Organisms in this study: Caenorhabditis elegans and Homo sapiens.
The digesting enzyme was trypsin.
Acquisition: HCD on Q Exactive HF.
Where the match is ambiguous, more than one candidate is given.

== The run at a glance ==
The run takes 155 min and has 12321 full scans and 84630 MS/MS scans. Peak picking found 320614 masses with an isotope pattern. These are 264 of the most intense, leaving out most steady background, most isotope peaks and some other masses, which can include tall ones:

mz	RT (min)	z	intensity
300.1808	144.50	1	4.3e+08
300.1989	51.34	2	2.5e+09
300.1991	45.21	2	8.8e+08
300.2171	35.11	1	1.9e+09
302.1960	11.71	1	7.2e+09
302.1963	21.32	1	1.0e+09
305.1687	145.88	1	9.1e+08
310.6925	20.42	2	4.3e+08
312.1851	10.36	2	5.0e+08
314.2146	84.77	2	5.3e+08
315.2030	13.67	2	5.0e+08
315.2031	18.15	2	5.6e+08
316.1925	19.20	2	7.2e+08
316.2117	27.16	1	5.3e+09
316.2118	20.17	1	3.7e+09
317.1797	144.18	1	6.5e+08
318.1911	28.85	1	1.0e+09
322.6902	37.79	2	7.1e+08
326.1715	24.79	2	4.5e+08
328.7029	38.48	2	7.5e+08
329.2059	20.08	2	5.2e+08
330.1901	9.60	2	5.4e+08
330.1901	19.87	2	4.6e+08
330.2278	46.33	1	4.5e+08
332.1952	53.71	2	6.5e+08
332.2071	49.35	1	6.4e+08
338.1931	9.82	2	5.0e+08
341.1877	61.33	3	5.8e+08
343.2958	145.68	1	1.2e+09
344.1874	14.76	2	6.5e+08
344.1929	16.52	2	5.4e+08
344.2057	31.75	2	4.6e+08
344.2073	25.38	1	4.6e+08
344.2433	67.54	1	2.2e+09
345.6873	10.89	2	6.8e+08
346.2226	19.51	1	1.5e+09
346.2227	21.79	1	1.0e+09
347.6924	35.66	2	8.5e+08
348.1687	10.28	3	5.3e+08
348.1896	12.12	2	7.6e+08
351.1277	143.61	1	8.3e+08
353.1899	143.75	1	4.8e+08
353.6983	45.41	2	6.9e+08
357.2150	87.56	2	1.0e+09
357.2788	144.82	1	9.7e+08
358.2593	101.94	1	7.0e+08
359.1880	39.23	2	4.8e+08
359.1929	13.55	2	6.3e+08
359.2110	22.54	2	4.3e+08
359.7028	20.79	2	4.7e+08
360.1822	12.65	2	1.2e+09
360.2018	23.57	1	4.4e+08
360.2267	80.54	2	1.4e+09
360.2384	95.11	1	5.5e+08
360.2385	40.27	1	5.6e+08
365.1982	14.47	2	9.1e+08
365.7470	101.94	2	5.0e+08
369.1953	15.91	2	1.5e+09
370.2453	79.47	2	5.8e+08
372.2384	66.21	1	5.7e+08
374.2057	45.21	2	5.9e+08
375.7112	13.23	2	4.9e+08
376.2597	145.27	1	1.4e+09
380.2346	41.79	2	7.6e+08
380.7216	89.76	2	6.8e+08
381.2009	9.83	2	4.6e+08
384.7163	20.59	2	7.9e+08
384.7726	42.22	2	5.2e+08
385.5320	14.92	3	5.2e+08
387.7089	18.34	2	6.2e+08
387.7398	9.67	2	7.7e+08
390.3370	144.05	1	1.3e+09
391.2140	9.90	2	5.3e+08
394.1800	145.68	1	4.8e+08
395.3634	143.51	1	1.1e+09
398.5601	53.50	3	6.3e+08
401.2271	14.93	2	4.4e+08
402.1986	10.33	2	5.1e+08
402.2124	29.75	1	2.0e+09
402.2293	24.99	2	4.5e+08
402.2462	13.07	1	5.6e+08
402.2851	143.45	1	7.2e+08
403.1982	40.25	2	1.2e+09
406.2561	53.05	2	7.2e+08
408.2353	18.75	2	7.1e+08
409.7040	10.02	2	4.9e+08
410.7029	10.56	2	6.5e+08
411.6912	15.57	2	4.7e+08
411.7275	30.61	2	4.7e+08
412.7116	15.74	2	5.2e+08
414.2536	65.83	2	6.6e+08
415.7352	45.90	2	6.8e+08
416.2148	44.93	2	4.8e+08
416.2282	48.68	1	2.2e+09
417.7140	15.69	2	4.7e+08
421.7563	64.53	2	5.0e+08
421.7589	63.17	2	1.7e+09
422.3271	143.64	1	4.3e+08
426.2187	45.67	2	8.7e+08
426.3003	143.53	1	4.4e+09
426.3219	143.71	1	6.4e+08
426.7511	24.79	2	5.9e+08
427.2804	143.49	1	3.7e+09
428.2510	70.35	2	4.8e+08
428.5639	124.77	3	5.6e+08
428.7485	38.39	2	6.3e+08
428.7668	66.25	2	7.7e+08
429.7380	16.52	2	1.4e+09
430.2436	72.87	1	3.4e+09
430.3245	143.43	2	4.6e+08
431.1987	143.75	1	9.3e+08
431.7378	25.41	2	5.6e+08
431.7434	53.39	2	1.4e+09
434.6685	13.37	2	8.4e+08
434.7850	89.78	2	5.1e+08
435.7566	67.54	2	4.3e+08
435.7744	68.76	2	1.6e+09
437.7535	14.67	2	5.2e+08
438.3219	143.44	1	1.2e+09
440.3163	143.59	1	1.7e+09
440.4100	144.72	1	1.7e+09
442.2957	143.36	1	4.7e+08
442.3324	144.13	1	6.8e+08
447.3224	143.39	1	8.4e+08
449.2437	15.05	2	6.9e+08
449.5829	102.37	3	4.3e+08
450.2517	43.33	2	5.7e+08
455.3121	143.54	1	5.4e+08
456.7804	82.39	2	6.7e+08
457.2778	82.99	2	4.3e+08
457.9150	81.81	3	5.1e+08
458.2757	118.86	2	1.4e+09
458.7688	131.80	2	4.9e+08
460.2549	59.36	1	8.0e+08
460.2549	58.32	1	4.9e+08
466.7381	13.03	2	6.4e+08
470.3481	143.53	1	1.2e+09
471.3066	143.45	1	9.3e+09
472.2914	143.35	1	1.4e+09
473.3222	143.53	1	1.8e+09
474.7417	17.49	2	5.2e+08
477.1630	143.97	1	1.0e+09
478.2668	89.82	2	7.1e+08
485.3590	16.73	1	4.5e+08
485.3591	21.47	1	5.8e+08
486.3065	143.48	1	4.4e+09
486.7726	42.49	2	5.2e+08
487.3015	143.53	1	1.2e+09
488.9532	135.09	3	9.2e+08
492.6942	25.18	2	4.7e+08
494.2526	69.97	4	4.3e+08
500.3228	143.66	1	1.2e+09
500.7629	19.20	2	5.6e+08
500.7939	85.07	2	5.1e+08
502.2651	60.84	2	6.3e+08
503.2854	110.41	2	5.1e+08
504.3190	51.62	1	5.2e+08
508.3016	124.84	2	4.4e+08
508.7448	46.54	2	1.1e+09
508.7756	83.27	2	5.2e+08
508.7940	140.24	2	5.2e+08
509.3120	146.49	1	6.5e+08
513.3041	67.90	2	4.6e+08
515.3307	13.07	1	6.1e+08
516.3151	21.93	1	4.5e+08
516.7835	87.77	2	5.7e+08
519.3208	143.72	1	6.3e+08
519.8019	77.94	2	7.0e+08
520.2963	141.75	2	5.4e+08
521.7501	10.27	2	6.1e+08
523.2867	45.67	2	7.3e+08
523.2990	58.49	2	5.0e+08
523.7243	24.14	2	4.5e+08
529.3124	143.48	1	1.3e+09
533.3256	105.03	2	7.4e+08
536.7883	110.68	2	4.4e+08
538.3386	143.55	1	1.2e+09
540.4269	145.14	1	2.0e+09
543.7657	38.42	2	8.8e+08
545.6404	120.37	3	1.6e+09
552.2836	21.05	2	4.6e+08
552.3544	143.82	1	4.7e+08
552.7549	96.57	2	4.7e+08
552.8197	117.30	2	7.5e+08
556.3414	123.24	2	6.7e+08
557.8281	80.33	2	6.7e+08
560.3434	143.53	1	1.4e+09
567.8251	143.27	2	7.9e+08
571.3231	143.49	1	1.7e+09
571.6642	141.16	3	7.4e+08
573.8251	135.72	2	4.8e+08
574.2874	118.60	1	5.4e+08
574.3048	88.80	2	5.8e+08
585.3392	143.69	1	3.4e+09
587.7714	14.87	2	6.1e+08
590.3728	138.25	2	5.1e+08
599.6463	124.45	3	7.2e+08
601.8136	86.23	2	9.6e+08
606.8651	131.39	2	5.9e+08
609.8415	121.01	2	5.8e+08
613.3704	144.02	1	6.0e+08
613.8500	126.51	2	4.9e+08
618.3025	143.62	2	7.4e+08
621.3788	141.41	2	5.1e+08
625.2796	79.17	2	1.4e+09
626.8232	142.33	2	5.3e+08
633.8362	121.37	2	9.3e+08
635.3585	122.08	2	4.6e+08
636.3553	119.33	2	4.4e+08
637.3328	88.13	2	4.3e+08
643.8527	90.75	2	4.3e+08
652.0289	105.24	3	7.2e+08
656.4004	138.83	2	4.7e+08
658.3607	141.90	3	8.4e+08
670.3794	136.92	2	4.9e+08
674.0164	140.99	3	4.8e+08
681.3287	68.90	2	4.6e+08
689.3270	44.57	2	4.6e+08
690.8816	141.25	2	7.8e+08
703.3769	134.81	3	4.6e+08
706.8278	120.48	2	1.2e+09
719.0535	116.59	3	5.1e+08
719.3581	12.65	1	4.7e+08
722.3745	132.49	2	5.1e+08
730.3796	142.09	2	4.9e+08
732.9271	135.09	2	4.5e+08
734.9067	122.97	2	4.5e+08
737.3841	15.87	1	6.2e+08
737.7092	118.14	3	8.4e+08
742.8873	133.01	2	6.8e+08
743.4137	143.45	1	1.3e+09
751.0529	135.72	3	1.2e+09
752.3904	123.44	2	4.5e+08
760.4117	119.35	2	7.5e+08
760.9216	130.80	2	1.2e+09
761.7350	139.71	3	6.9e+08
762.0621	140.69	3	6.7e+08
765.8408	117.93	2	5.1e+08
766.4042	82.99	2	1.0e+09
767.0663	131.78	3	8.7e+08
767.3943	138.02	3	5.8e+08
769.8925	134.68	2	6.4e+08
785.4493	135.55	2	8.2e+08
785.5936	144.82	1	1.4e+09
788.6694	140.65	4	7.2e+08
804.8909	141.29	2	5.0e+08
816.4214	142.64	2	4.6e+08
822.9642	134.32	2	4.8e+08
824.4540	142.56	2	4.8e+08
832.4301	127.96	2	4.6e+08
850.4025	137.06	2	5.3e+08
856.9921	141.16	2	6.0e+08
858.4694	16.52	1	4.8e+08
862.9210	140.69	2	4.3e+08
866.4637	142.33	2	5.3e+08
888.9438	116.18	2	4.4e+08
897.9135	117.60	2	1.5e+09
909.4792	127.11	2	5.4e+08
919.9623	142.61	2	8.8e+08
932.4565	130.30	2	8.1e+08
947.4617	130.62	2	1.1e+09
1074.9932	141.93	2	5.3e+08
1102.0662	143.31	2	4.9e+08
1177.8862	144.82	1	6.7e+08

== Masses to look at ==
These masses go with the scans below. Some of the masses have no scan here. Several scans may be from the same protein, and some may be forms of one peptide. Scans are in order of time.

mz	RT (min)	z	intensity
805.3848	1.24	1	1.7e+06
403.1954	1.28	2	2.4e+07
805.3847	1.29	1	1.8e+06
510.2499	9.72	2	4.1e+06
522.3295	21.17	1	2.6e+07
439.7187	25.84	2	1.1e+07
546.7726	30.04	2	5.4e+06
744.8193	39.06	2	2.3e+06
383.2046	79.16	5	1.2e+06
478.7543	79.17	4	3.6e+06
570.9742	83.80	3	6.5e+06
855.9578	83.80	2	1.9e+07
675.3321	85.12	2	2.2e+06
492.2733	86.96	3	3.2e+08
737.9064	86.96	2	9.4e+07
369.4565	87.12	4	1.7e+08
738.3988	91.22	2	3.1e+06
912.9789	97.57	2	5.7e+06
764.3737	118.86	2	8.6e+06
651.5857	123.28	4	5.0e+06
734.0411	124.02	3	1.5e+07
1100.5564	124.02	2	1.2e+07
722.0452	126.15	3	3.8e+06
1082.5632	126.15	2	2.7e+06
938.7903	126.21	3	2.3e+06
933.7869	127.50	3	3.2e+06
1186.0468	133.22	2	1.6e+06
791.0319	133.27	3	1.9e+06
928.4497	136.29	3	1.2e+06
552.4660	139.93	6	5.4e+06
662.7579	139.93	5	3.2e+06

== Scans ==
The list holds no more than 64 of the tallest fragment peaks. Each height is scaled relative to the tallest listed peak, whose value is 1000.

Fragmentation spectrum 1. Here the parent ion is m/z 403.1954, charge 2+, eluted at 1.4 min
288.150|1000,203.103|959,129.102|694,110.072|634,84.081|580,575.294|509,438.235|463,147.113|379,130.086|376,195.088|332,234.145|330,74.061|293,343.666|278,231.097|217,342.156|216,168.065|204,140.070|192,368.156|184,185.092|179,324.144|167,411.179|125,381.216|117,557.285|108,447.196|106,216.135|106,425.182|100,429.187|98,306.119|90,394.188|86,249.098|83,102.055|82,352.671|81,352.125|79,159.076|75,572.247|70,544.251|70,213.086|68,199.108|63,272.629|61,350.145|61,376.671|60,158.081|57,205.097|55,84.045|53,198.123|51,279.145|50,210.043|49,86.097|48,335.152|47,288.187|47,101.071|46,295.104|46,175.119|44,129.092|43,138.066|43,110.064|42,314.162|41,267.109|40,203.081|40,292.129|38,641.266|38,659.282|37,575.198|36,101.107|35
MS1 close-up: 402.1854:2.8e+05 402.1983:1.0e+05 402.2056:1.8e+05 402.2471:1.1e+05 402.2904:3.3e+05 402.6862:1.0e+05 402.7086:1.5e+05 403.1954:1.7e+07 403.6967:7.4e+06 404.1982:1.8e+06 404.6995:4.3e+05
Labelled peaks:
* 288.150 = y5(2+)
* 203.103 = a2
* 129.102 = y1-H2O
* 110.072 = immonium H
* 84.081 = immonium K-NH3
* 575.294 = y5
* 438.235 = y4
* 147.113 = y1
* 130.086 = y1-NH3
* 195.088 = internal HG
* 234.145 = y2
* 74.061 = a1
* 343.666 = y6-H2O(2+)
* 231.097 = b2
* 342.156 = internal HGF
* 368.156 = b3
* 381.216 = y3
* 557.285 = y5-H2O
* 216.135 = y2-H2O
* 425.182 = b4
* 429.187 = internal HGFS
* 394.188 = precursor-H2O(2+)
* 249.098 = internal EH-H2O
* 102.055 = immonium E
* 352.671 = y6(2+)
* 572.247 = b5
* 544.251 = a5
* 213.086 = b2-H2O
* 350.145 = b3-H2O
* 205.097 = internal GF
* 84.045 = immonium E-H2O
* 279.145 = y5-H2O(2+)
* 267.109 = internal EH
* 292.129 = internal GFS
* 641.266 = b6-H2O
* 659.282 = b6
* 101.107 = immonium K
Possible identities: {"TEHGFSK": "firm"}
Protein: Stress-induced protein 1 (sip-1, Q20363)

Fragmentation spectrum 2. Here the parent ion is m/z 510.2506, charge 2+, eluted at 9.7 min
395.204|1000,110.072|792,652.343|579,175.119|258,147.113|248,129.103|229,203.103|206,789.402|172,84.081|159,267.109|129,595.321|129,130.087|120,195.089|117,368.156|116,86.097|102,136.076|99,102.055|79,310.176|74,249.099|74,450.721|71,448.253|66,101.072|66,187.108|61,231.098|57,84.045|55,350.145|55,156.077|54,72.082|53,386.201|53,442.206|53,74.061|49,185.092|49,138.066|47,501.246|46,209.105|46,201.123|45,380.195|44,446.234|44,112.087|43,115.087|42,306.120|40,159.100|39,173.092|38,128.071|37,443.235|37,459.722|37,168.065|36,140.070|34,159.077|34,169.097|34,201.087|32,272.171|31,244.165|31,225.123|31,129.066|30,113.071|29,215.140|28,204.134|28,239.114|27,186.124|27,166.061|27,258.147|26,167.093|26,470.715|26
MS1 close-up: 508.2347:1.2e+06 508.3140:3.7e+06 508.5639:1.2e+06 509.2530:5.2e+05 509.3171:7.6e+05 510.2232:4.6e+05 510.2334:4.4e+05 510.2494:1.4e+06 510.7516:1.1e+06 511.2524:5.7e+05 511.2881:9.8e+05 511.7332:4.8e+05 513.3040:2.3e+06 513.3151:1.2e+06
Compared with scan 1, the neutral mass is about 214.11 Da heavier. The peaks in common include that scan's b2 and b3. Moved by the same mass, divided by the ion's charge: that scan's y2 to 448.253 (y3 here), y3 to 595.321 (y4 here), y4 to 652.343 (y5 here), y5 to 789.402 (y6 here), y5(2+) to 395.204 (y6(2+) here).
Labelled peaks:
* 395.204 = y6(2+)
* 110.072 = immonium H
* 652.343 = y5
* 175.119 = y1
* 203.103 = a2
* 789.402 = y6
* 267.109 = internal EH
* 595.321 = y4
* 195.089 = internal HG
* 368.156 = b3
* 102.055 = immonium E
* 249.099 = internal EH-H2O
* 450.721 = y7-H2O(2+)
* 448.253 = y3
* 231.098 = b2
* 84.045 = immonium E-H2O
* 350.145 = b3-H2O
* 386.201 = y6-H2O(2+)
* 74.061 = a1
* 501.246 = precursor-H2O(2+)
* 112.087 = immonium R-NH3
* 459.722 = y7(2+)
* 239.114 = internal EH-CO
* 167.093 = internal HG-CO
Possible identities: {"TEHGFSK[Carboxymethyl]R": "fair"}
Protein: Stress-induced protein 1 (sip-1, Q20363), if the peptide is right

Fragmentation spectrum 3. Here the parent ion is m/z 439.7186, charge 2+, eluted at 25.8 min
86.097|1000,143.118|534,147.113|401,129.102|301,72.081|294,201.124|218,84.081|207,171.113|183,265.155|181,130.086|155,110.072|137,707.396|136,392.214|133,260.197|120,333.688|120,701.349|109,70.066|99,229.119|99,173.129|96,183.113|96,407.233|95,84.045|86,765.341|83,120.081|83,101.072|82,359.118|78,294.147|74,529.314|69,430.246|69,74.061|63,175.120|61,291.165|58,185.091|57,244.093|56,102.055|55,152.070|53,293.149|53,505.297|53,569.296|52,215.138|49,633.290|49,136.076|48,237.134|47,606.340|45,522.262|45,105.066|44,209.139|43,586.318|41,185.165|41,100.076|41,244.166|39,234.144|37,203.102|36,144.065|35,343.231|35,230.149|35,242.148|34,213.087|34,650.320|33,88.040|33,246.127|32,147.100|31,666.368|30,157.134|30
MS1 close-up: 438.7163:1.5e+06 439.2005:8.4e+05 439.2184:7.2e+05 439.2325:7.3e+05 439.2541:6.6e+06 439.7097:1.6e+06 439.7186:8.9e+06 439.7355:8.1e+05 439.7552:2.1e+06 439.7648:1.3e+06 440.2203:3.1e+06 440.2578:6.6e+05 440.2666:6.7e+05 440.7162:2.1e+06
Labelled peaks:
* 86.097 = immonium L/I
* 147.113 = y1
* 129.102 = y1-H2O
* 201.124 = a2
* 84.081 = immonium K-NH3
* 130.086 = y1-NH3
* 701.349 = y6-CH4SO
* 229.119 = b2
* 407.233 = y3
* 84.045 = immonium Q-NH3
* 765.341 = y6
* 101.072 = immonium Q
* 359.118 = internal DQD
* 294.147 = y2
* 633.290 = y5-NH3
* 522.262 = y4
* 586.318 = y5-CH4SO
* 230.149 = y2-CH4SO
* 650.320 = y5
* 88.040 = immonium D
Possible identities: {"LDQDLM[Oxidation]K": "firm"}
Protein: Charged multivesicular body protein 5 (vps-60, O16458)
Probable second peptide in the scan: AVTTITGSK, charge 2, m/z 439.25; its peaks: b2 171.113, y2 234.144, y3 291.165, y4 392.214, y5 505.297, y7 707.396

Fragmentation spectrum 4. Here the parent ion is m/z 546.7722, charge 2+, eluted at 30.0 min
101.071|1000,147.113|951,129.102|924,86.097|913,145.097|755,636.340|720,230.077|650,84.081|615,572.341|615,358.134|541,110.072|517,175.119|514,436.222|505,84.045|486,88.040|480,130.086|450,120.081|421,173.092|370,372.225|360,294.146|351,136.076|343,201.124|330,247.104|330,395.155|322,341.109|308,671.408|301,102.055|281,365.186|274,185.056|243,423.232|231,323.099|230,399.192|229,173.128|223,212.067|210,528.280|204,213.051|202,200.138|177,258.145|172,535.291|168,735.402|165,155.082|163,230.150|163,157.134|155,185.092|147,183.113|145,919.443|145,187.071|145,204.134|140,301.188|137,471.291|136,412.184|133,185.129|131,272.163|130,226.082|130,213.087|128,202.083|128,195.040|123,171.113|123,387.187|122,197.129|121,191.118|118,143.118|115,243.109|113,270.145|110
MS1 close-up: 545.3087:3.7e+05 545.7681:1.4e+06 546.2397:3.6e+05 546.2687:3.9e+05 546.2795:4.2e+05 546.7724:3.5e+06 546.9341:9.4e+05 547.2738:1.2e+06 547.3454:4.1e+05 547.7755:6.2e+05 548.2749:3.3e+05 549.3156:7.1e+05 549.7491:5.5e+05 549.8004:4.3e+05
Labelled peaks:
* 101.071 = immonium Q
* 147.113 = y1
* 129.102 = y1-H2O
* 636.340 = y6
* 230.077 = b2
* 84.081 = immonium K-NH3
* 572.341 = y6-CH4SO
* 358.134 = b3
* 436.222 = y4
* 84.045 = immonium Q-NH3
* 88.040 = a1
* 130.086 = y1-NH3
* 372.225 = y4-CH4SO
* 294.146 = y2
* 341.109 = b3-NH3
* 671.408 = y7-CH4SO
* 365.186 = y3
* 423.232 = y8-H2O(2+)
* 212.067 = b2-H2O
* 213.051 = b2-NH3
* 535.291 = y5
* 735.402 = y7
* 230.150 = y2-CH4SO
* 301.188 = y3-CH4SO
* 471.291 = y5-CH4SO
* 272.163 = internal TVA
* 202.083 = a2
Possible identities: {"DNQVTVAAM[Oxidation]K": "firm"}
Protein: Charged multivesicular body protein 5 (vps-60, O16458)

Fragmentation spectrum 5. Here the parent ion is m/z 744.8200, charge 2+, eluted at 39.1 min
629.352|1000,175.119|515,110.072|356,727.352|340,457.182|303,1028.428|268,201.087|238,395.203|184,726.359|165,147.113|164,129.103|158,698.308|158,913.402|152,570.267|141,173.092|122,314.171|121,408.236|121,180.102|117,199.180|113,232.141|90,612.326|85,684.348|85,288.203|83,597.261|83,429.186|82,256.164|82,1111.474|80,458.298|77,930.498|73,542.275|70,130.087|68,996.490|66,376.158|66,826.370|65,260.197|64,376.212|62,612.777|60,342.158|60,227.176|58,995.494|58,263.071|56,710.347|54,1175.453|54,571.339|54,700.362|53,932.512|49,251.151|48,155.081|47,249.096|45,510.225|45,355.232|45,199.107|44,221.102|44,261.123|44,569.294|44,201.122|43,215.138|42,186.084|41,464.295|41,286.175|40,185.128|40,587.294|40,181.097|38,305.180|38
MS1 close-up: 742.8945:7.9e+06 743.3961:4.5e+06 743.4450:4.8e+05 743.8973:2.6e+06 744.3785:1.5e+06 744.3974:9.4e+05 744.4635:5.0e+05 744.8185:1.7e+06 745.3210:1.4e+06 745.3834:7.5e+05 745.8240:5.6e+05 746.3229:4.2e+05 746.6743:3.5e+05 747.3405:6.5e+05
Labelled peaks:
* 175.119 = y1
* 1028.428 = y9
* 201.087 = b2
* 395.203 = y3
* 698.308 = y6
* 913.402 = y8
* 173.092 = a2
* 314.171 = b3
* 232.141 = y2
* 597.261 = y5
* 826.370 = y7
* 1175.453 = y10
* 510.225 = y4
* 286.175 = a3
Possible identities: {"AELM[Oxidation]DSQTSDYGR": "firm"}
Protein: DUF4476 domain-containing protein (CELE_R148.3, Q8ITY8)

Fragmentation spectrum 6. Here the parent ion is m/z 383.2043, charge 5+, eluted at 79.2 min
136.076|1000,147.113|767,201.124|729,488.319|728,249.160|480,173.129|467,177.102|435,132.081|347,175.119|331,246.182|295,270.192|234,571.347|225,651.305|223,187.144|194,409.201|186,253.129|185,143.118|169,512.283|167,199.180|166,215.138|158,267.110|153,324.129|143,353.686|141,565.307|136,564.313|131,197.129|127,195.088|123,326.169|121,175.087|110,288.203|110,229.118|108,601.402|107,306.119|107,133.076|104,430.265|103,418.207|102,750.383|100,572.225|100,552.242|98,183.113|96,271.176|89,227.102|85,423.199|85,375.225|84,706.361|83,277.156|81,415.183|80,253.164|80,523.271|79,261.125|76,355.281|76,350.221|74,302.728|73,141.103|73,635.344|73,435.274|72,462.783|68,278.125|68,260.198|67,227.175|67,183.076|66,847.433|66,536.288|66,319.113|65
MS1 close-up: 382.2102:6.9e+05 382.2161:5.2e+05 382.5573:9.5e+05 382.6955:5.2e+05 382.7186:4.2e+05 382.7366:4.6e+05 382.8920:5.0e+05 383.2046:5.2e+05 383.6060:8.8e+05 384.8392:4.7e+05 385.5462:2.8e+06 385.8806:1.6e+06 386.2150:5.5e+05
Labelled peaks:
* 147.113 = y1
* 246.182 = y2
* 651.305 = b6
* 409.201 = y7-H2O(2+)
* 512.283 = y4
* 353.686 = y6(2+)
* 418.207 = y7(2+)
* 750.383 = b7
* 375.225 = y3
* 706.361 = y6
Possible identities: {"VN[Deamidated]LEGHVLTIEGHHEVK": "good"}
Protein: Stress-induced protein 1 (sip-1, Q20363)

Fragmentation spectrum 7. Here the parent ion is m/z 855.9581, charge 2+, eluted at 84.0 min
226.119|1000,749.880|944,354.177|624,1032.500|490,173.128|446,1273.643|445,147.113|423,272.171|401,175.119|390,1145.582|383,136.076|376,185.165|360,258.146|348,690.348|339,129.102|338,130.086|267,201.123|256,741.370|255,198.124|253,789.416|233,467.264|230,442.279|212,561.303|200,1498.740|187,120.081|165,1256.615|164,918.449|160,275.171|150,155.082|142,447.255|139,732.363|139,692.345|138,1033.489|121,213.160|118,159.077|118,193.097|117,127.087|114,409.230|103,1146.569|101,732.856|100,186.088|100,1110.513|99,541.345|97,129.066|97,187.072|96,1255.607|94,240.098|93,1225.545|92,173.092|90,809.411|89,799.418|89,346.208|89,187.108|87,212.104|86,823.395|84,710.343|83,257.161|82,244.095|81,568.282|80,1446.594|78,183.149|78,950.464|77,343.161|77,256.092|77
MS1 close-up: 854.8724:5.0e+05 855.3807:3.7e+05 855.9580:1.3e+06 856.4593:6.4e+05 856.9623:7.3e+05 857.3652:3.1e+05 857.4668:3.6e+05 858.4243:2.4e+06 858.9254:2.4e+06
Labelled peaks:
* 226.119 = internal PQ
* 749.880 = y13(2+)
* 354.177 = internal PQQ
* 1032.500 = y9
* 1273.643 = y11
* 147.113 = y1
* 1145.582 = y10
* 185.165 = a2
* 258.146 = y2-NH3
* 690.348 = y6
* 129.102 = y1-H2O
* 130.086 = y1-NH3
* 741.370 = y13-NH3(2+)
* 198.124 = internal PQ-CO
* 789.416 = y7
* 467.264 = internal PQQL
* 561.303 = y5
* 1498.740 = y13
* 1256.615 = y11-NH3
* 918.449 = y8
* 275.171 = y2
* 155.082 = internal TA-H2O
* 447.255 = y4
* 692.345 = y12-H2O(2+)
* 213.160 = b2
* 1255.607 = y11-H2O
* 173.092 = internal TA
* 799.418 = y14(2+)
* 346.208 = y3
* 257.161 = y2-H2O
* 244.095 = internal NE
* 343.161 = internal NEV
Possible identities: {"IVPQQLNEVENTAQK": "firm"}
Protein: Stress-induced protein 1 (sip-1, Q20363)

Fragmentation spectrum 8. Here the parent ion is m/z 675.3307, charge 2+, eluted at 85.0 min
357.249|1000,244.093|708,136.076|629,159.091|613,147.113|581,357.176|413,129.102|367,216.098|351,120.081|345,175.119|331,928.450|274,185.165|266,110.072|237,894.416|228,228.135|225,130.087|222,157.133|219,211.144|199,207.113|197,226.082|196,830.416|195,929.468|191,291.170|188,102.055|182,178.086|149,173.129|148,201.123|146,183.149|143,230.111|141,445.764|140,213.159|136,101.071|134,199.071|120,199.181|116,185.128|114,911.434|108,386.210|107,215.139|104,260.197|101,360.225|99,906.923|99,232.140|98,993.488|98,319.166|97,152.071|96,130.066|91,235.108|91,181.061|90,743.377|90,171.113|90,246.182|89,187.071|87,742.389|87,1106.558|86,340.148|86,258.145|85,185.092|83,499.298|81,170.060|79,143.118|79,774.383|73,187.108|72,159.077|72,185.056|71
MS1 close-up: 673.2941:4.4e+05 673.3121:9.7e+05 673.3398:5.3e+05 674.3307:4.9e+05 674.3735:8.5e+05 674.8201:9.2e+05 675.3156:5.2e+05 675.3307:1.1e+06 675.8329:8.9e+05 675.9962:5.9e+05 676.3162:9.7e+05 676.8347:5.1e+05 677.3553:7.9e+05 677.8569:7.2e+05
Labelled peaks:
* 244.093 = b2
* 159.091 = immonium W
* 147.113 = y1
* 357.176 = b3
* 129.102 = y1-H2O
* 216.098 = a2
* 894.416 = y7
* 130.087 = y1-NH3
* 226.082 = b2-H2O
* 830.416 = y7-CH4SO
* 102.055 = immonium E
* 360.225 = y3
* 993.488 = y8
* 246.182 = y2
* 1106.558 = y9
* 340.148 = b3-NH3
Possible identities: {"NELVSM[Oxidation]NWNVK": "firm"}
Protein: DOMON domain-containing protein Y73F4A.1 (Y73F4A.1, Q9XWC2)

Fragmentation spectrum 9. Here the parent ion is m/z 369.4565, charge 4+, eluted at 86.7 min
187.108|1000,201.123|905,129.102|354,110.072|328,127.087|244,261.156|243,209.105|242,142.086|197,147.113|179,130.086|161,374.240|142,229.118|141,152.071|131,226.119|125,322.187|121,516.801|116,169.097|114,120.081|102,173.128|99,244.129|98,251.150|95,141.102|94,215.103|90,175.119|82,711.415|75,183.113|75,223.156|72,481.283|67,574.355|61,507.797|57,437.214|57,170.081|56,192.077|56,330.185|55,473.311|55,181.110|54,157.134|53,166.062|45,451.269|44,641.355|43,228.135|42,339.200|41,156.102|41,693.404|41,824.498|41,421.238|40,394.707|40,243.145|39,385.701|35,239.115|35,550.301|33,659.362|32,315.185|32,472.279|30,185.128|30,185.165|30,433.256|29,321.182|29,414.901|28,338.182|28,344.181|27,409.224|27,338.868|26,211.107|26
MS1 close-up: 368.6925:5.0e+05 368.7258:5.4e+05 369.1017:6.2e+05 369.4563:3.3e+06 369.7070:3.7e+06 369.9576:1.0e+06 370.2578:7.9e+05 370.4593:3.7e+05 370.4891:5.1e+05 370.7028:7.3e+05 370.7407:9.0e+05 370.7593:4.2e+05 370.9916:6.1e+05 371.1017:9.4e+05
Labelled peaks:
* 187.108 = a2
* 129.102 = y1-H2O
* 110.072 = immonium H
* 261.156 = y2
* 147.113 = y1
* 130.086 = y1-NH3
* 374.240 = y3
* 322.187 = internal LAH
* 516.801 = y9(2+)
* 244.129 = y2-NH3
* 215.103 = b2
* 711.415 = y6
* 481.283 = y8(2+)
* 574.355 = y5
* 507.797 = y9-H2O(2+)
* 437.214 = internal DLAH
* 473.311 = y4
* 451.269 = internal IHTV
* 693.404 = y6-H2O
* 824.498 = y7
* 243.145 = y2-H2O
* 472.279 = y8-H2O(2+)
* 338.182 = internal HTV
Possible identities: {"DVDLAHIHTVINK": "firm"}
Protein: Stress-induced protein 1 (sip-1, Q20363)

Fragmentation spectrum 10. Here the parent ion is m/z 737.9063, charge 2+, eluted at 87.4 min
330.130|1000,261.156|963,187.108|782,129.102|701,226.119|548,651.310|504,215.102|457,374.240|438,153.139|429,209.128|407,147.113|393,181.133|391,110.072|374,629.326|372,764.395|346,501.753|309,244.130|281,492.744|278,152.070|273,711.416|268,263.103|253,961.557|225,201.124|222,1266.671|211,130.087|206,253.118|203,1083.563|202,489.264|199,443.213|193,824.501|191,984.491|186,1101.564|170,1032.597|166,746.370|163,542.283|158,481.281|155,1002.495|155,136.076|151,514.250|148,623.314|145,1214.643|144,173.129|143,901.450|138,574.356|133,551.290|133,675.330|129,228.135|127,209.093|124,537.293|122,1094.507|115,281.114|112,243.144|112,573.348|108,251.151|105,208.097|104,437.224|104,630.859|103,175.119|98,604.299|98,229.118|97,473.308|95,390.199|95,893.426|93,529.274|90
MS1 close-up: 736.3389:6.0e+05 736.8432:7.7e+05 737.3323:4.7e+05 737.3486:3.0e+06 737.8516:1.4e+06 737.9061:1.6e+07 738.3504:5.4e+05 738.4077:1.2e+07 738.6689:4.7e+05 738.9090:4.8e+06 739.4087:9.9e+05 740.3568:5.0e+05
The same neutral mass as scan 9, in a different charge state. Recurring here: that scan's y1, y2, y3, y4, y5, y6, y7 and y8(2+).
Labelled peaks:
* 330.130 = b3
* 261.156 = y2
* 187.108 = a2
* 129.102 = y1-H2O
* 651.310 = b6
* 215.102 = b2
* 374.240 = y3
* 147.113 = y1
* 110.072 = immonium H
* 764.395 = b7
* 501.753 = b9(2+)
* 244.130 = y2-NH3
* 492.744 = b9-H2O(2+)
* 711.416 = y6
* 961.557 = y8
* 201.124 = internal TV
* 130.087 = y1-NH3
* 1083.563 = b10-H2O
* 443.213 = b4
* 824.501 = y7
* 984.491 = b9-H2O
* 1101.564 = b10
* 1032.597 = y9
* 542.283 = b10-H2O(2+)
* 481.281 = y8(2+)
* 1002.495 = b9
* 514.250 = b5
* 623.314 = a6
* 1214.643 = b11
* 173.129 = internal TV-CO
* 901.450 = b8
* 574.356 = y5
* 551.290 = b10(2+)
* 228.135 = internal IN
* 243.144 = y2-H2O
* 573.348 = y10(2+)
* 251.151 = internal HI
* 630.859 = y11(2+)
* 229.118 = internal DL
* 473.308 = y4
Possible identities: {"DVDLAHIHTVINK": "firm"}
Protein: Stress-induced protein 1 (sip-1, Q20363)

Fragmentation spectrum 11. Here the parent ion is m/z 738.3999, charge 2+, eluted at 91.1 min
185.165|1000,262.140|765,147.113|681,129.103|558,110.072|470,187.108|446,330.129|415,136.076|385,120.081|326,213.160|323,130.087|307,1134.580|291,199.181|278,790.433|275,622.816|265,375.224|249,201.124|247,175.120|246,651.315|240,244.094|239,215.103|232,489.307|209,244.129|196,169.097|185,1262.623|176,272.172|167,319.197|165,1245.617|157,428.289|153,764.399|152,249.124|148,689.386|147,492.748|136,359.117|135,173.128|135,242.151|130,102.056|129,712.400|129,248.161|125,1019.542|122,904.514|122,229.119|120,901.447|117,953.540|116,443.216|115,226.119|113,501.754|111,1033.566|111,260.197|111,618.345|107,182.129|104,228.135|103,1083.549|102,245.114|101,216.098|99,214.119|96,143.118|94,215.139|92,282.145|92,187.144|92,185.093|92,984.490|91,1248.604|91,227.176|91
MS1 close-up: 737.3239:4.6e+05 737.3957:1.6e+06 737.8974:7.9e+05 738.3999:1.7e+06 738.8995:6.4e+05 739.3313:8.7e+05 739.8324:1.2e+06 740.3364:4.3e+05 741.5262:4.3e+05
Against scan 10, the neutral mass is about 0.99 Da heavier. Shared peaks include scan 10's b2, b3, b4, b6, b7, b8, b9(2+) and y1. Moved by the same mass: that scan's y2 to 262.140, y3 to 375.224, y6 to 712.400.
Labelled peaks:
* 262.140 = y2
* 147.113 = y1
* 129.103 = y1-H2O
* 110.072 = immonium H
* 187.108 = a2
* 330.129 = b3
* 130.087 = y1-NH3
* 375.224 = y3
* 651.315 = b6
* 215.103 = b2
* 244.129 = y2-H2O
* 764.399 = b7
* 492.748 = b9-H2O(2+)
* 712.400 = y6
* 901.447 = b8
* 443.216 = b4
* 501.754 = b9(2+)
* 1083.549 = b10-H2O
* 245.114 = y2-NH3
* 984.490 = b9-H2O
Possible identities: {"DVDLAHIHTVIN[Deamidated]K": "firm"}
Protein: Stress-induced protein 1 (sip-1, Q20363)

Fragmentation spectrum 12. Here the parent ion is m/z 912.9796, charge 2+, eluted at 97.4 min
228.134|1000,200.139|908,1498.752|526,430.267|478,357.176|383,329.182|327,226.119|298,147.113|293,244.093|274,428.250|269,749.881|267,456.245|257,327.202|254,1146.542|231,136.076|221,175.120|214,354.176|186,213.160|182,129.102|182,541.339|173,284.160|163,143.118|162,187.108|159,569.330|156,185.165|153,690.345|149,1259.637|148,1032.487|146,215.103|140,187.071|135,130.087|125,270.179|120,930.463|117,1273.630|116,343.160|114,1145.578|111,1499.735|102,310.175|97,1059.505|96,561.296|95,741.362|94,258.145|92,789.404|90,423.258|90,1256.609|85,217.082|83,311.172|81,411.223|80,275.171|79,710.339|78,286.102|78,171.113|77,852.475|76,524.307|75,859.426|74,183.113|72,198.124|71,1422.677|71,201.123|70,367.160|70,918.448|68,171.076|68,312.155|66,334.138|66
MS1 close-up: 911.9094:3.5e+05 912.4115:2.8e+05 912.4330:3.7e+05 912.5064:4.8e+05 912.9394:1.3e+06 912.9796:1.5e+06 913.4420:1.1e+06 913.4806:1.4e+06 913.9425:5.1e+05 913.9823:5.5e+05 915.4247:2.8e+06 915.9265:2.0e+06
Against scan 7, this peptide measures about 114.04 Da heavier. Shared peaks include that scan's y6, y7, y8, y9, y10, y11, y13 and y13(2+). Shifted by that mass: scan 7's b2 to 327.202 (b3 here).
Labelled peaks:
* 228.134 = b2
* 200.139 = a2
* 1498.752 = y13
* 357.176 = internal LNE
* 329.182 = y3-NH3
* 226.119 = internal PQ
* 147.113 = y1
* 244.093 = internal NE
* 749.881 = y13(2+)
* 456.245 = internal LNEV
* 327.202 = b3
* 354.176 = internal PQQ
* 213.160 = internal IV
* 129.102 = y1-H2O
* 185.165 = internal IV-CO
* 690.345 = y6
* 1032.487 = y9
* 130.087 = y1-NH3
* 1273.630 = y11
* 343.160 = internal NEV
* 1145.578 = y10
* 310.175 = b3-NH3
* 561.296 = y5
* 741.362 = y13-NH3(2+)
* 258.145 = y2-NH3
* 789.404 = y7
* 1256.609 = y11-NH3
* 275.171 = y2
* 198.124 = internal PQ-CO
* 918.448 = y8
Possible identities: {"NIVPQQLNEVENTAQK": "firm"}
Protein: Stress-induced protein 1 (sip-1, Q20363)

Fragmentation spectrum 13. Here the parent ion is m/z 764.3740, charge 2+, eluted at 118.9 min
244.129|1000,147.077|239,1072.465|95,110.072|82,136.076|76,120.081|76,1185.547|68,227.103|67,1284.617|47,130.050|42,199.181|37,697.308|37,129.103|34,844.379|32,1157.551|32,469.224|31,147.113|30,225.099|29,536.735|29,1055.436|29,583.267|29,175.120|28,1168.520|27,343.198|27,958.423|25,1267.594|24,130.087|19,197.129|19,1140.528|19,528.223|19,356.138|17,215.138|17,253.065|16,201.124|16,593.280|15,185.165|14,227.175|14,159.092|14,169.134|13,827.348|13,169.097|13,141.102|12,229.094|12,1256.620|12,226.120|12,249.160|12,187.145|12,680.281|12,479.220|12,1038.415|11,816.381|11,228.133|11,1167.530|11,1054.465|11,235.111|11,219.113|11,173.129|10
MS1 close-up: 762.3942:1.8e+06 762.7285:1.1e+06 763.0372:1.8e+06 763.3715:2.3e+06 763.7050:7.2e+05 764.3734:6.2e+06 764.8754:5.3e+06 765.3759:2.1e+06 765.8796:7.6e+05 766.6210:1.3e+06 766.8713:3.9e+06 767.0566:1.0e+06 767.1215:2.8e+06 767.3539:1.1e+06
Labelled peaks:
* 244.129 = y2
* 147.077 = y1
* 1072.465 = b9
* 110.072 = immonium H
* 120.081 = immonium F
* 1185.547 = b10
* 227.103 = y2-NH3
* 1284.617 = b11
* 130.050 = y1-NH3
* 697.308 = b6
* 844.379 = b7
* 1157.551 = a10
* 469.224 = b4
* 225.099 = b2
* 536.735 = b9(2+)
* 1055.436 = b9-NH3
* 583.267 = b5
* 1168.520 = b10-NH3
* 343.198 = y3
* 958.423 = b8
* 1267.594 = b11-NH3
* 197.129 = internal VP
* 528.223 = b9-NH3(2+)
* 356.138 = b3
* 593.280 = b10(2+)
* 169.134 = internal VP-CO
* 827.348 = b7-NH3
* 229.094 = internal NN
* 1256.620 = a11
* 226.120 = y2-H2O
* 680.281 = b6-NH3
* 816.381 = a7
* 228.133 = internal LN
* 1167.530 = b10-H2O
Possible identities: {"HSMLNNFNNIVPQ": "firm"}
Protein: Stress-induced protein 1 (sip-1, Q20363)

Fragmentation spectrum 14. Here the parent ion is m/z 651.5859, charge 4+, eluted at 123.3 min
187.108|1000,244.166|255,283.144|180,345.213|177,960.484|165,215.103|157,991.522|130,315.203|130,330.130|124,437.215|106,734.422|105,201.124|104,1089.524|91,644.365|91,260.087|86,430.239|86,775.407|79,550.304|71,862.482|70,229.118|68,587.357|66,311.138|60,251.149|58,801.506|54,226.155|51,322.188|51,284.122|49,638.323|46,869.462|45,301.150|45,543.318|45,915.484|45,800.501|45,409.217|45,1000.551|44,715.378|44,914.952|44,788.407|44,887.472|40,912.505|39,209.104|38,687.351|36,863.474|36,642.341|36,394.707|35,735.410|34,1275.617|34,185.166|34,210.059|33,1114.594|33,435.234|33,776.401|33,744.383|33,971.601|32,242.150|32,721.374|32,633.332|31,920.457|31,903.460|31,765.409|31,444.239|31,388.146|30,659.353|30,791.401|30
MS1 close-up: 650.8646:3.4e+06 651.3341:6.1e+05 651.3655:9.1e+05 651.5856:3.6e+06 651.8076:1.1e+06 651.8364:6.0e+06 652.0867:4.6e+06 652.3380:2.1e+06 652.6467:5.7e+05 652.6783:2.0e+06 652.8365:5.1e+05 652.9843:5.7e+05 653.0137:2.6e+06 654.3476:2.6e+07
Compared with scan 10, the neutral mass is about 1128.52 Da heavier. The peaks in common include scan 10's b2 and b3. Moved by the same mass: that scan's y1 to 1275.617 (y11 here).
Labelled peaks:
* 187.108 = a2
* 244.166 = y2
* 960.484 = y9
* 215.103 = b2
* 315.203 = y3
* 330.130 = b3
* 437.215 = internal DLAH
* 201.124 = internal TV
* 1089.524 = y10
* 644.365 = y6
* 775.407 = y7
* 229.118 = internal DL
* 251.149 = internal HI
* 226.155 = y2-H2O
* 322.188 = internal LAH
* 284.122 = internal DAP
* 638.323 = y11(2+)
* 301.150 = b8(3+)
* 543.318 = y5
* 914.952 = b16(2+)
* 209.104 = internal AH
* 1275.617 = y11
* 920.457 = y16(2+)
* 903.460 = y8
Possible identities: {"DVDLAHIHTVINK[Carboxymethyl]EGQMTIDAPK": "fair"}
Protein: Stress-induced protein 1 (sip-1, Q20363), if the peptide is right

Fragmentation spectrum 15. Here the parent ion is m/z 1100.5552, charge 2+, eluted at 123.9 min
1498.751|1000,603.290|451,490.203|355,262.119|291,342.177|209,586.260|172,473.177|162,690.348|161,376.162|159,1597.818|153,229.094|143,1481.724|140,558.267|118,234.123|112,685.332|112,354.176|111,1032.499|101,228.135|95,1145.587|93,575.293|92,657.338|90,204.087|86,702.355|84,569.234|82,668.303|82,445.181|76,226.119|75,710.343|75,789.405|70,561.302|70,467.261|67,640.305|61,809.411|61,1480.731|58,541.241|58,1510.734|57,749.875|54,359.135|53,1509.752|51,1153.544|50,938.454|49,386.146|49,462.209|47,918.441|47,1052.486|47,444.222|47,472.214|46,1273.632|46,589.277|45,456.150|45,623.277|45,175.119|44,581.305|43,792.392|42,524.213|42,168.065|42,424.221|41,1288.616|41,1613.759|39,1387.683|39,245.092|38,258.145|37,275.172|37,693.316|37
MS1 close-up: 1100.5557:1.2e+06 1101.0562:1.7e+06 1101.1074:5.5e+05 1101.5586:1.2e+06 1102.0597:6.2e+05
Against scan 12, the neutral mass is about 375.15 Da heavier. Recurring here: that scan's y6, y7, y8, y9, y10, y11, y13 and y13(2+). Shifted by that mass: that scan's b2 to 603.290 (b5 here), b3 to 702.355 (b6 here).
Labelled peaks:
* 1498.751 = y13
* 603.290 = b5
* 490.203 = b4
* 262.119 = b2
* 342.177 = internal NNI
* 586.260 = b5-NH3
* 473.177 = b4-NH3
* 690.348 = y6
* 376.162 = b3
* 1597.818 = y14
* 229.094 = internal NN
* 1481.724 = y13-NH3
* 234.123 = a2
* 685.332 = b6-NH3
* 354.176 = internal PQQ
* 1032.499 = y9
* 228.135 = internal NI
* 1145.587 = y10
* 575.293 = a5
* 702.355 = b6
* 226.119 = internal PQ
* 710.343 = internal PQQLNE
* 789.405 = y7
* 561.302 = y5
* 467.261 = internal PQQL
* 1480.731 = y13-H2O
* 749.875 = y13(2+)
* 359.135 = b3-NH3
* 462.209 = a4
* 918.441 = y8
* 1273.632 = y11
* 581.305 = internal PQQLN
* 245.092 = b2-NH3
* 258.145 = y2-NH3
* 275.172 = y2
Possible identities: {"NFNNIVPQQLNEVENTAQK": "firm"}
Protein: Stress-induced protein 1 (sip-1, Q20363)

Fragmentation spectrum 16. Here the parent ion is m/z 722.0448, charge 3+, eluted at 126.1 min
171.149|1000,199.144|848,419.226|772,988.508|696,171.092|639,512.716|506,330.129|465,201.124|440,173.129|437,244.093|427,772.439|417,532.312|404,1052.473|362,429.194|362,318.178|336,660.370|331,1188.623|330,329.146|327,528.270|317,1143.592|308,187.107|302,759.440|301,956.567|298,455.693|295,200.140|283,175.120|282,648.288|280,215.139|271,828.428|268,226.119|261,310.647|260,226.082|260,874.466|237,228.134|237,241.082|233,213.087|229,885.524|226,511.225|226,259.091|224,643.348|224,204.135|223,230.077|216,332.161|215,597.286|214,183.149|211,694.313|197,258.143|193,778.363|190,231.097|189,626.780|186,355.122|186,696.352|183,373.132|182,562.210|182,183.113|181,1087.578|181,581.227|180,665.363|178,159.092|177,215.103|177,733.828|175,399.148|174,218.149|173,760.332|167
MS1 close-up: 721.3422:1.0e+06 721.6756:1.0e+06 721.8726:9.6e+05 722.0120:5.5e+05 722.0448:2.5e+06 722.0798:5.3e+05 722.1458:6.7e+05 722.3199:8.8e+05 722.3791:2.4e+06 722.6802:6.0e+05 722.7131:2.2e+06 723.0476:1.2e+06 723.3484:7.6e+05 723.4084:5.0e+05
Labelled peaks:
* 171.149 = a2
* 199.144 = b2
* 419.226 = y4
* 988.508 = y9
* 330.129 = internal VDD
* 532.312 = y5
* 318.178 = y3
* 660.370 = y6
* 1188.623 = y11
* 329.146 = internal VND
* 528.270 = b5
* 759.440 = y7
* 874.466 = y8
* 643.348 = y6-NH3
* 258.143 = y5-NH3(2+)
* 696.352 = b7-H2O
* 1087.578 = y10
Possible identities: {"VVVDDVSYVTVNDVQITGNK": "firm"}
Protein: DOMON domain-containing protein Y73F4A.1 (Y73F4A.1, Q9XWC2)

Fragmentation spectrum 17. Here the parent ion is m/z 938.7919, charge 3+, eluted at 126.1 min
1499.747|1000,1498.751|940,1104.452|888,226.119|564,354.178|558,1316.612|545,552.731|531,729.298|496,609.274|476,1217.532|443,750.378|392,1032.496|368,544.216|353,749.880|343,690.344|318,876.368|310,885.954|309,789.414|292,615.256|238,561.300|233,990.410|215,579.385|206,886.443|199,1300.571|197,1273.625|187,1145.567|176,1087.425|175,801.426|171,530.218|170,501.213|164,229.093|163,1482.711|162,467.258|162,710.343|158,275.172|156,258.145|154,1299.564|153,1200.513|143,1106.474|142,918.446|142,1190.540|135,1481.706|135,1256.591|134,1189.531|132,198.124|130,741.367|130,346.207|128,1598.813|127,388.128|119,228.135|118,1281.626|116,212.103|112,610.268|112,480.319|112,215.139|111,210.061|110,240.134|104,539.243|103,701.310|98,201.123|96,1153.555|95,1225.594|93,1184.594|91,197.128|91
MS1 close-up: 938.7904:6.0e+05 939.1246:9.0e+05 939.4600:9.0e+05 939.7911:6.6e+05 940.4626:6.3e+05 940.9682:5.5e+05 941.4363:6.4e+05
Compared with scan 15, this peptide measures about 614.26 Da heavier. Shared peaks include scan 15's y2, y5, y6, y7, y8, y9, y13 and y13(2+). Shifted by that mass: that scan's b2 to 876.368 (b7 here), b3 to 990.410 (b8 here), b4 to 1104.452 (b9 here), b5 to 1217.532 (b10 here), b6 to 1316.612 (b11 here).
Labelled peaks:
* 1499.747 = y13 isotope
* 1498.751 = y13
* 1104.452 = b9
* 226.119 = internal PQ
* 354.178 = internal PQQ
* 1316.612 = b11
* 552.731 = b9(2+)
* 729.298 = b6
* 609.274 = b10(2+)
* 1217.532 = b10
* 750.378 = y13(2+) isotope
* 1032.496 = y9
* 544.216 = b9-NH3(2+)
* 749.880 = y13(2+)
* 690.344 = y6
* 876.368 = b7
* 789.414 = y7
* 615.256 = b5
* 561.300 = y5
* 990.410 = b8
* 1087.425 = b9-NH3
* 501.213 = b4
* 229.093 = internal NN
* 710.343 = internal PQQLNE
* 275.172 = y2
* 258.145 = y2-NH3
* 1200.513 = b10-NH3
* 918.446 = y8
* 198.124 = internal PQ-CO
* 741.367 = y13-NH3(2+)
* 346.207 = y3
* 388.128 = b3
* 228.135 = internal LN
* 197.128 = internal VP
Possible identities: {"HSM[Dioxidation]LNNFNNIVPQQLNEVENTAQK": "good"}
Protein: Stress-induced protein 1 (sip-1, Q20363)

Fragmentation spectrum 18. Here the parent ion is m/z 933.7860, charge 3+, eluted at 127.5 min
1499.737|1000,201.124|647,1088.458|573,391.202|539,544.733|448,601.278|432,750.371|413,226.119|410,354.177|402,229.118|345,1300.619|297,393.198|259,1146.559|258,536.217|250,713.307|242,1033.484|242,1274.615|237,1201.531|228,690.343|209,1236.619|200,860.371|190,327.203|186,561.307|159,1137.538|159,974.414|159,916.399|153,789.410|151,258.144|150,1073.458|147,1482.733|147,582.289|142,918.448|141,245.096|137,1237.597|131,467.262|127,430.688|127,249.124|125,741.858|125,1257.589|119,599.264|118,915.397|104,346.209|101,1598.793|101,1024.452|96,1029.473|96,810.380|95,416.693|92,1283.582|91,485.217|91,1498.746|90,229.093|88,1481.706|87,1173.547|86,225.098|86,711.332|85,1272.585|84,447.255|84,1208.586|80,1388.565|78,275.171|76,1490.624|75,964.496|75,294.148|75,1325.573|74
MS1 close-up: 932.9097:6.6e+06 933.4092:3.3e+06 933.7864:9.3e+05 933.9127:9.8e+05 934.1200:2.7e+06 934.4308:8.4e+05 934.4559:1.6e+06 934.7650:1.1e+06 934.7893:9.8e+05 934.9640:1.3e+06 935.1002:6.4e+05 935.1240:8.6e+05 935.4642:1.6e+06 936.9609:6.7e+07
Compared with scan 17, this peptide measures about 15.02 Da lighter. The peaks in common include that scan's y2, y3, y5, y6, y7 and y8.
Labelled peaks:
* 1499.737 = y13
* 201.124 = internal LN[Deamidated]-CO
* 1088.458 = b9
* 544.733 = b9(2+)
* 601.278 = b10(2+)
* 750.371 = y13(2+)
* 226.119 = internal PQ
* 354.177 = internal PQQ
* 229.118 = internal LN[Deamidated]
* 1300.619 = b11
* 1146.559 = y10
* 536.217 = b9-NH3(2+)
* 713.307 = b6
* 1033.484 = y9
* 1274.615 = y11
* 1201.531 = b10
* 690.343 = y6
* 1236.619 = b11-CH4SO
* 860.371 = b7
* 327.203 = internal NIV
* 561.307 = y5
* 1137.538 = b10-CH4SO
* 974.414 = b8
* 789.410 = y7
* 258.144 = y2-NH3
* 582.289 = internal PQQLN[Deamidated]
* 918.448 = y8
* 467.262 = internal PQQL
* 430.688 = b7(2+)
* 741.858 = y13-NH3(2+)
* 1257.589 = y11-NH3
* 599.264 = b5
* 346.209 = y3
* 1598.793 = y14
* 1283.582 = b11-NH3
* 485.217 = b4
* 229.093 = internal NN
* 1481.706 = y13-H2O
* 1173.547 = a10
* 225.098 = b2
* 711.332 = internal PQQLN[Deamidated]E
* 447.255 = y4
* 275.171 = y2
Possible identities: {"HSM[Oxidation]LNNFNNIVPQQLN[Deamidated]EVENTAQK": "firm"}
Protein: Stress-induced protein 1 (sip-1, Q20363)

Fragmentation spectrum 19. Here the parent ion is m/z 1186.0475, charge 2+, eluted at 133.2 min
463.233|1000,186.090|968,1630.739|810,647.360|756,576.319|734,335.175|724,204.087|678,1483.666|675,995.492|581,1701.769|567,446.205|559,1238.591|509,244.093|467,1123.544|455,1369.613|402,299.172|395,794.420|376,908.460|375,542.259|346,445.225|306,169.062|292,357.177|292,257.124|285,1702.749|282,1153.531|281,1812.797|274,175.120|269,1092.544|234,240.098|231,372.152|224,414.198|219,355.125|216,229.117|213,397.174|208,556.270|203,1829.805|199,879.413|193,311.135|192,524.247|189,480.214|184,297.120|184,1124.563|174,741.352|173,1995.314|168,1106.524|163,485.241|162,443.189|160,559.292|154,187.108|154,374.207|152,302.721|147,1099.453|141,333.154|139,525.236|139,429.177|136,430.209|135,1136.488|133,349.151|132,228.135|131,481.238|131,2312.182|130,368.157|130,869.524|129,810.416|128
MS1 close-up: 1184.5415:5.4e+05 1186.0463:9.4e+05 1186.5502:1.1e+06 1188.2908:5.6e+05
Labelled peaks:
* 463.233 = y4
* 186.090 = b2
* 1630.739 = y14
* 647.360 = y6
* 576.319 = y5
* 335.175 = y3
* 1483.666 = y13
* 995.492 = y9
* 1701.769 = y15
* 446.205 = y4-NH3
* 1238.591 = y11
* 244.093 = internal DQ
* 1123.544 = y10
* 1369.613 = y12
* 299.172 = b3
* 794.420 = y7
* 908.460 = y8
* 542.259 = b5
* 445.225 = y4-H2O
* 169.062 = b2-NH3
* 357.177 = internal QLD
* 257.124 = internal QQ
* 1812.797 = y16-NH3
* 372.152 = internal DQQ
* 414.198 = b4
* 229.117 = internal LD
* 397.174 = b4-NH3
* 1829.805 = y16
* 524.247 = b5-H2O
* 741.352 = b7
* 1106.524 = y10-NH3
* 443.189 = internal DQQA
* 559.292 = y5-NH3
* 333.154 = internal AFN
* 525.236 = b5-NH3
* 430.209 = internal IQGM
* 349.151 = internal SNF
Possible identities: {"GQLDQQAFNMDQSNFAIQGMK": "firm"}
Protein: Charged multivesicular body protein 5 (vps-60, O16458)

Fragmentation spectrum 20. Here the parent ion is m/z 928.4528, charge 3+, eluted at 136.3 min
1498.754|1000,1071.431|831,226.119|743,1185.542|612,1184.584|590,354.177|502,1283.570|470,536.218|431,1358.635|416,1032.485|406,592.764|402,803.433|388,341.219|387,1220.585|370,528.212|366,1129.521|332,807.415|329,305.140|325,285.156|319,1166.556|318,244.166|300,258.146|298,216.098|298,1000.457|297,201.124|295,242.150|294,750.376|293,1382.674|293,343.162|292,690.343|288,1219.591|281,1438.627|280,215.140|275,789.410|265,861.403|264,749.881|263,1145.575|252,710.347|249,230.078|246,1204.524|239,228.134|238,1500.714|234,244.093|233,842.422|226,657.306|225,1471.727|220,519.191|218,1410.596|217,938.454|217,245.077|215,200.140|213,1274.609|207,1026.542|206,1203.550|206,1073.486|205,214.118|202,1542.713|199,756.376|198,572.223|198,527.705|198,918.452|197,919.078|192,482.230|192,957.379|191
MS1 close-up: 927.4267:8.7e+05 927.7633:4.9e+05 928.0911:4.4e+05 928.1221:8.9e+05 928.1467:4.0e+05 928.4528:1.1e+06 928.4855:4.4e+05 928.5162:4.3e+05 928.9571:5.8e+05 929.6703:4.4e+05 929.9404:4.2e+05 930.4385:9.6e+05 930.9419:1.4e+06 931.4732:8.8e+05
Labelled peaks:
* 1498.754 = y13
* 1185.542 = b10
* 1032.485 = y9
* 528.212 = b9-NH3(2+)
* 258.146 = y2-NH3
* 750.376 = y13(2+) isotope
* 690.343 = y6
* 789.410 = y7
* 749.881 = y13(2+)
* 1145.575 = y10
* 918.452 = y8
Possible identities: {"HSMLNNFNNIVPQQLNEVENTAQK with an M+1 precursor": "speculative", "HSMLNNFNNIVPQQ[Deamidated]LNEVENTAQK": "speculative", "HSMLNNFNN[Deamidated]IVPQQLNEVENTAQK": "speculative", "HSMLN[Deamidated]NFNNIVPQQLNEVENTAQK": "speculative"}
Protein: Stress-induced protein 1 (sip-1, Q20363), if the peptide is right

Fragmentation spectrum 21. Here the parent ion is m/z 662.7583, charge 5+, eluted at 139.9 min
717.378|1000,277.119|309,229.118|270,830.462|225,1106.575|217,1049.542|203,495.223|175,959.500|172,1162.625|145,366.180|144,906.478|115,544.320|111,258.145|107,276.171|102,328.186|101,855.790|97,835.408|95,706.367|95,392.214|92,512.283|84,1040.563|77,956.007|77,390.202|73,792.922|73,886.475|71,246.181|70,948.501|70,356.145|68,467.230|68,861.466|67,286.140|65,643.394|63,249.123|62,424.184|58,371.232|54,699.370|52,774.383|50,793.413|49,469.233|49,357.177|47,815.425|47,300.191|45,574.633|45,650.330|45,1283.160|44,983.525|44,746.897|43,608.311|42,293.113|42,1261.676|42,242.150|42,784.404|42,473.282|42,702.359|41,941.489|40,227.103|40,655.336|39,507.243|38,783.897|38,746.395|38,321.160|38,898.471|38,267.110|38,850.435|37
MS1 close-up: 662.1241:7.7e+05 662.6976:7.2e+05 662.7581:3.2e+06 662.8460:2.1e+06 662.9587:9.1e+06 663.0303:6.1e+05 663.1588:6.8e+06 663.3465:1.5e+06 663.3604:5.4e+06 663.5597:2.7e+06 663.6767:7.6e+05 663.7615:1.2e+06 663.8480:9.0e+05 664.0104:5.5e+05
Compared with scan 6, the neutral mass is about 1397.77 Da heavier. Shared peaks include that scan's y2, y4 and y6.
Labelled peaks:
* 229.118 = b2
* 1049.542 = y9
* 1162.625 = y10
* 366.180 = internal HEV
* 906.478 = y16(2+)
* 328.186 = b3
* 855.790 = y22(3+)
* 835.408 = y7
* 706.367 = y6
* 512.283 = y4
* 1040.563 = y18-NH3(2+)
* 956.007 = y17(2+)
* 792.922 = y14(2+)
* 246.181 = y2
* 948.501 = y8
* 356.145 = internal PEE
* 286.140 = internal DVA
* 469.233 = internal PEEL
* 357.177 = internal NLE
* 300.191 = a3
* 1283.160 = y22(2+)
* 1261.676 = y11
* 242.150 = internal VAA
* 784.404 = y14-NH3(2+)
* 783.897 = y14-H2O(2+)
* 898.471 = y23(3+)
Possible identities: {"LDVAAFKPEELK[Carboxymethyl]VNLEGHVLTIEGHHEVK": "tentative", "LDVAAFK[Carboxymethyl]PEELKVNLEGHVLTIEGHHEVK": "speculative"}
Protein: Stress-induced protein 1 (sip-1, Q20363), if the peptide is right

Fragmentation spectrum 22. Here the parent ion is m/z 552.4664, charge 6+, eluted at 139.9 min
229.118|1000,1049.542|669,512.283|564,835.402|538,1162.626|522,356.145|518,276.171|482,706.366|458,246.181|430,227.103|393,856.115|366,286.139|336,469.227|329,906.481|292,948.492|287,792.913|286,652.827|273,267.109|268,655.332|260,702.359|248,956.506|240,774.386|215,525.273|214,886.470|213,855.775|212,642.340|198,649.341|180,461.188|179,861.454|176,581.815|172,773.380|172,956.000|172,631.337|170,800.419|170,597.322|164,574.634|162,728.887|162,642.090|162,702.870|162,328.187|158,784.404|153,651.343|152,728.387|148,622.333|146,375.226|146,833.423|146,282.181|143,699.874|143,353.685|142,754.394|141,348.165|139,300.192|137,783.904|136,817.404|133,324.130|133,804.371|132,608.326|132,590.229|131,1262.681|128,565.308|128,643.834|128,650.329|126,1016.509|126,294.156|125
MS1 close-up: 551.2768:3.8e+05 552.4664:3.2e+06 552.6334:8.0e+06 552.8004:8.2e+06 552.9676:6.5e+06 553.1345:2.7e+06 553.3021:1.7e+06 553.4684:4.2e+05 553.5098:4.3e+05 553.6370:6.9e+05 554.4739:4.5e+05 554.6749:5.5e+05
Labelled peaks:
* 229.118 = b2
* 1049.542 = y9
* 512.283 = y4
* 835.402 = y7
* 1162.626 = y10
* 356.145 = internal PEE
* 276.171 = internal FK
* 706.366 = y6
* 246.181 = y2
* 227.103 = internal PE
* 856.115 = y22(3+) isotope
* 286.139 = internal DVA
* 469.227 = internal PEEL
* 906.481 = y16(2+)
* 948.492 = y8
* 792.913 = y14(2+)
* 267.109 = internal HE
* 655.332 = internal PEELK[Carboxymethyl]
* 956.506 = b17(2+)
* 525.273 = y9(2+)
* 855.775 = y22(3+)
* 649.341 = y5
* 461.188 = internal EGHH
* 581.815 = y10(2+)
* 956.000 = y17(2+)
* 631.337 = y11(2+)
* 728.887 = y13(2+) isotope
* 328.187 = b3
* 784.404 = y14-NH3(2+)
* 728.387 = y13(2+)
* 622.333 = y11-H2O(2+)
* 375.226 = y3
* 699.874 = y12(2+)
* 353.685 = y6(2+)
* 754.394 = internal PEELK[Carboxymethyl]V
* 300.192 = a3
* 783.904 = y14-H2O(2+)
* 817.404 = y7-H2O
* 324.130 = internal EGH
* 1016.509 = b18-NH3(2+)
* 294.156 = internal GHV
Possible identities: {"LDVAAFKPEELK[Carboxymethyl]VNLEGHVLTIEGHHEVK": "speculative", "LDVAAFK[Carboxymethyl]PEELKVNLEGHVLTIEGHHEVK": "speculative"}
Protein: Stress-induced protein 1 (sip-1, Q20363), if the peptide is right

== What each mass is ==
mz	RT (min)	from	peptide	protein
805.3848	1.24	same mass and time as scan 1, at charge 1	TEHGFSK	sip-1
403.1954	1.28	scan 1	TEHGFSK	sip-1
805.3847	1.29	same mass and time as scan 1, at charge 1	TEHGFSK	sip-1
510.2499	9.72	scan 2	TEHGFSK[Carboxymethyl]R (uncertain)	sip-1, if the peptide is right
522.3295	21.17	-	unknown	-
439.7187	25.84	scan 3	LDQDLM[Oxidation]K	vps-60
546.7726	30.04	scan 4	DNQVTVAAM[Oxidation]K	vps-60
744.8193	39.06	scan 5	AELM[Oxidation]DSQTSDYGR	DUF4476 domain-containing protein (Q8ITY8)
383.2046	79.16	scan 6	VN[Deamidated]LEGHVLTIEGHHEVK	sip-1
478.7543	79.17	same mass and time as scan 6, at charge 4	VN[Deamidated]LEGHVLTIEGHHEVK	sip-1
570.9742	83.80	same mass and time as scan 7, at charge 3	IVPQQLNEVENTAQK	sip-1
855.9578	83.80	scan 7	IVPQQLNEVENTAQK	sip-1
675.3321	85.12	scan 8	NELVSM[Oxidation]NWNVK	Y73F4A.1
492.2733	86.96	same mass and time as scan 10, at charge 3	DVDLAHIHTVINK	sip-1
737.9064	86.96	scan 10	DVDLAHIHTVINK	sip-1
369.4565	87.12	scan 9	DVDLAHIHTVINK	sip-1
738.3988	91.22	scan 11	DVDLAHIHTVIN[Deamidated]K	sip-1
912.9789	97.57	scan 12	NIVPQQLNEVENTAQK	sip-1
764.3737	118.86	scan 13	HSMLNNFNNIVPQ	sip-1
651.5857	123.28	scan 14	DVDLAHIHTVINK[Carboxymethyl]EGQMTIDAPK (uncertain)	sip-1, if the peptide is right
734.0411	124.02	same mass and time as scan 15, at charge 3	NFNNIVPQQLNEVENTAQK	sip-1
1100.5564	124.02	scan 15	NFNNIVPQQLNEVENTAQK	sip-1
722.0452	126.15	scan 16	VVVDDVSYVTVNDVQITGNK	Y73F4A.1
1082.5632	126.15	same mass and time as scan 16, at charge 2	VVVDDVSYVTVNDVQITGNK	Y73F4A.1
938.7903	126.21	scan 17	HSM[Dioxidation]LNNFNNIVPQQLNEVENTAQK	sip-1
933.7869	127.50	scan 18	HSM[Oxidation]LNNFNNIVPQQLN[Deamidated]EVENTAQK	sip-1
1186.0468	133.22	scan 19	GQLDQQAFNMDQSNFAIQGMK	vps-60
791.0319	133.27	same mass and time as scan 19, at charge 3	GQLDQQAFNMDQSNFAIQGMK	vps-60
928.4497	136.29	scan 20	HSMLNNFNNIVPQQLNEVENTAQK with an M+1 precursor (only a guess)	sip-1, if the peptide is right
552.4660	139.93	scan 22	LDVAAFKPEELK[Carboxymethyl]VNLEGHVLTIEGHHEVK (only a guess)	sip-1, if the peptide is right
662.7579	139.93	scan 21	LDVAAFKPEELK[Carboxymethyl]VNLEGHVLTIEGHHEVK (uncertain)	sip-1, if the peptide is right

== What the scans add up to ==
- Scans 1, 6, 7, 9, 10, 11, 12, 13, 15, 17 and 18: 8 peptides of Stress-induced protein 1 (sip-1, Q20363). These scans cover residues 29-52, 69-92 and 104-116 of its 159 residues. Scans 2, 14, 20, 21 and 22 may belong here too.
- Scans 3, 4 and 19: 3 peptides of Charged multivesicular body protein 5 (vps-60, O16458). These scans cover residues 37-43 and 79-109 of its 217 residues.
- Scans 8 and 16: 2 peptides of DOMON domain-containing protein Y73F4A.1 (Y73F4A.1, Q9XWC2). These scans cover residues 25-35 and 93-112 of its 182 residues.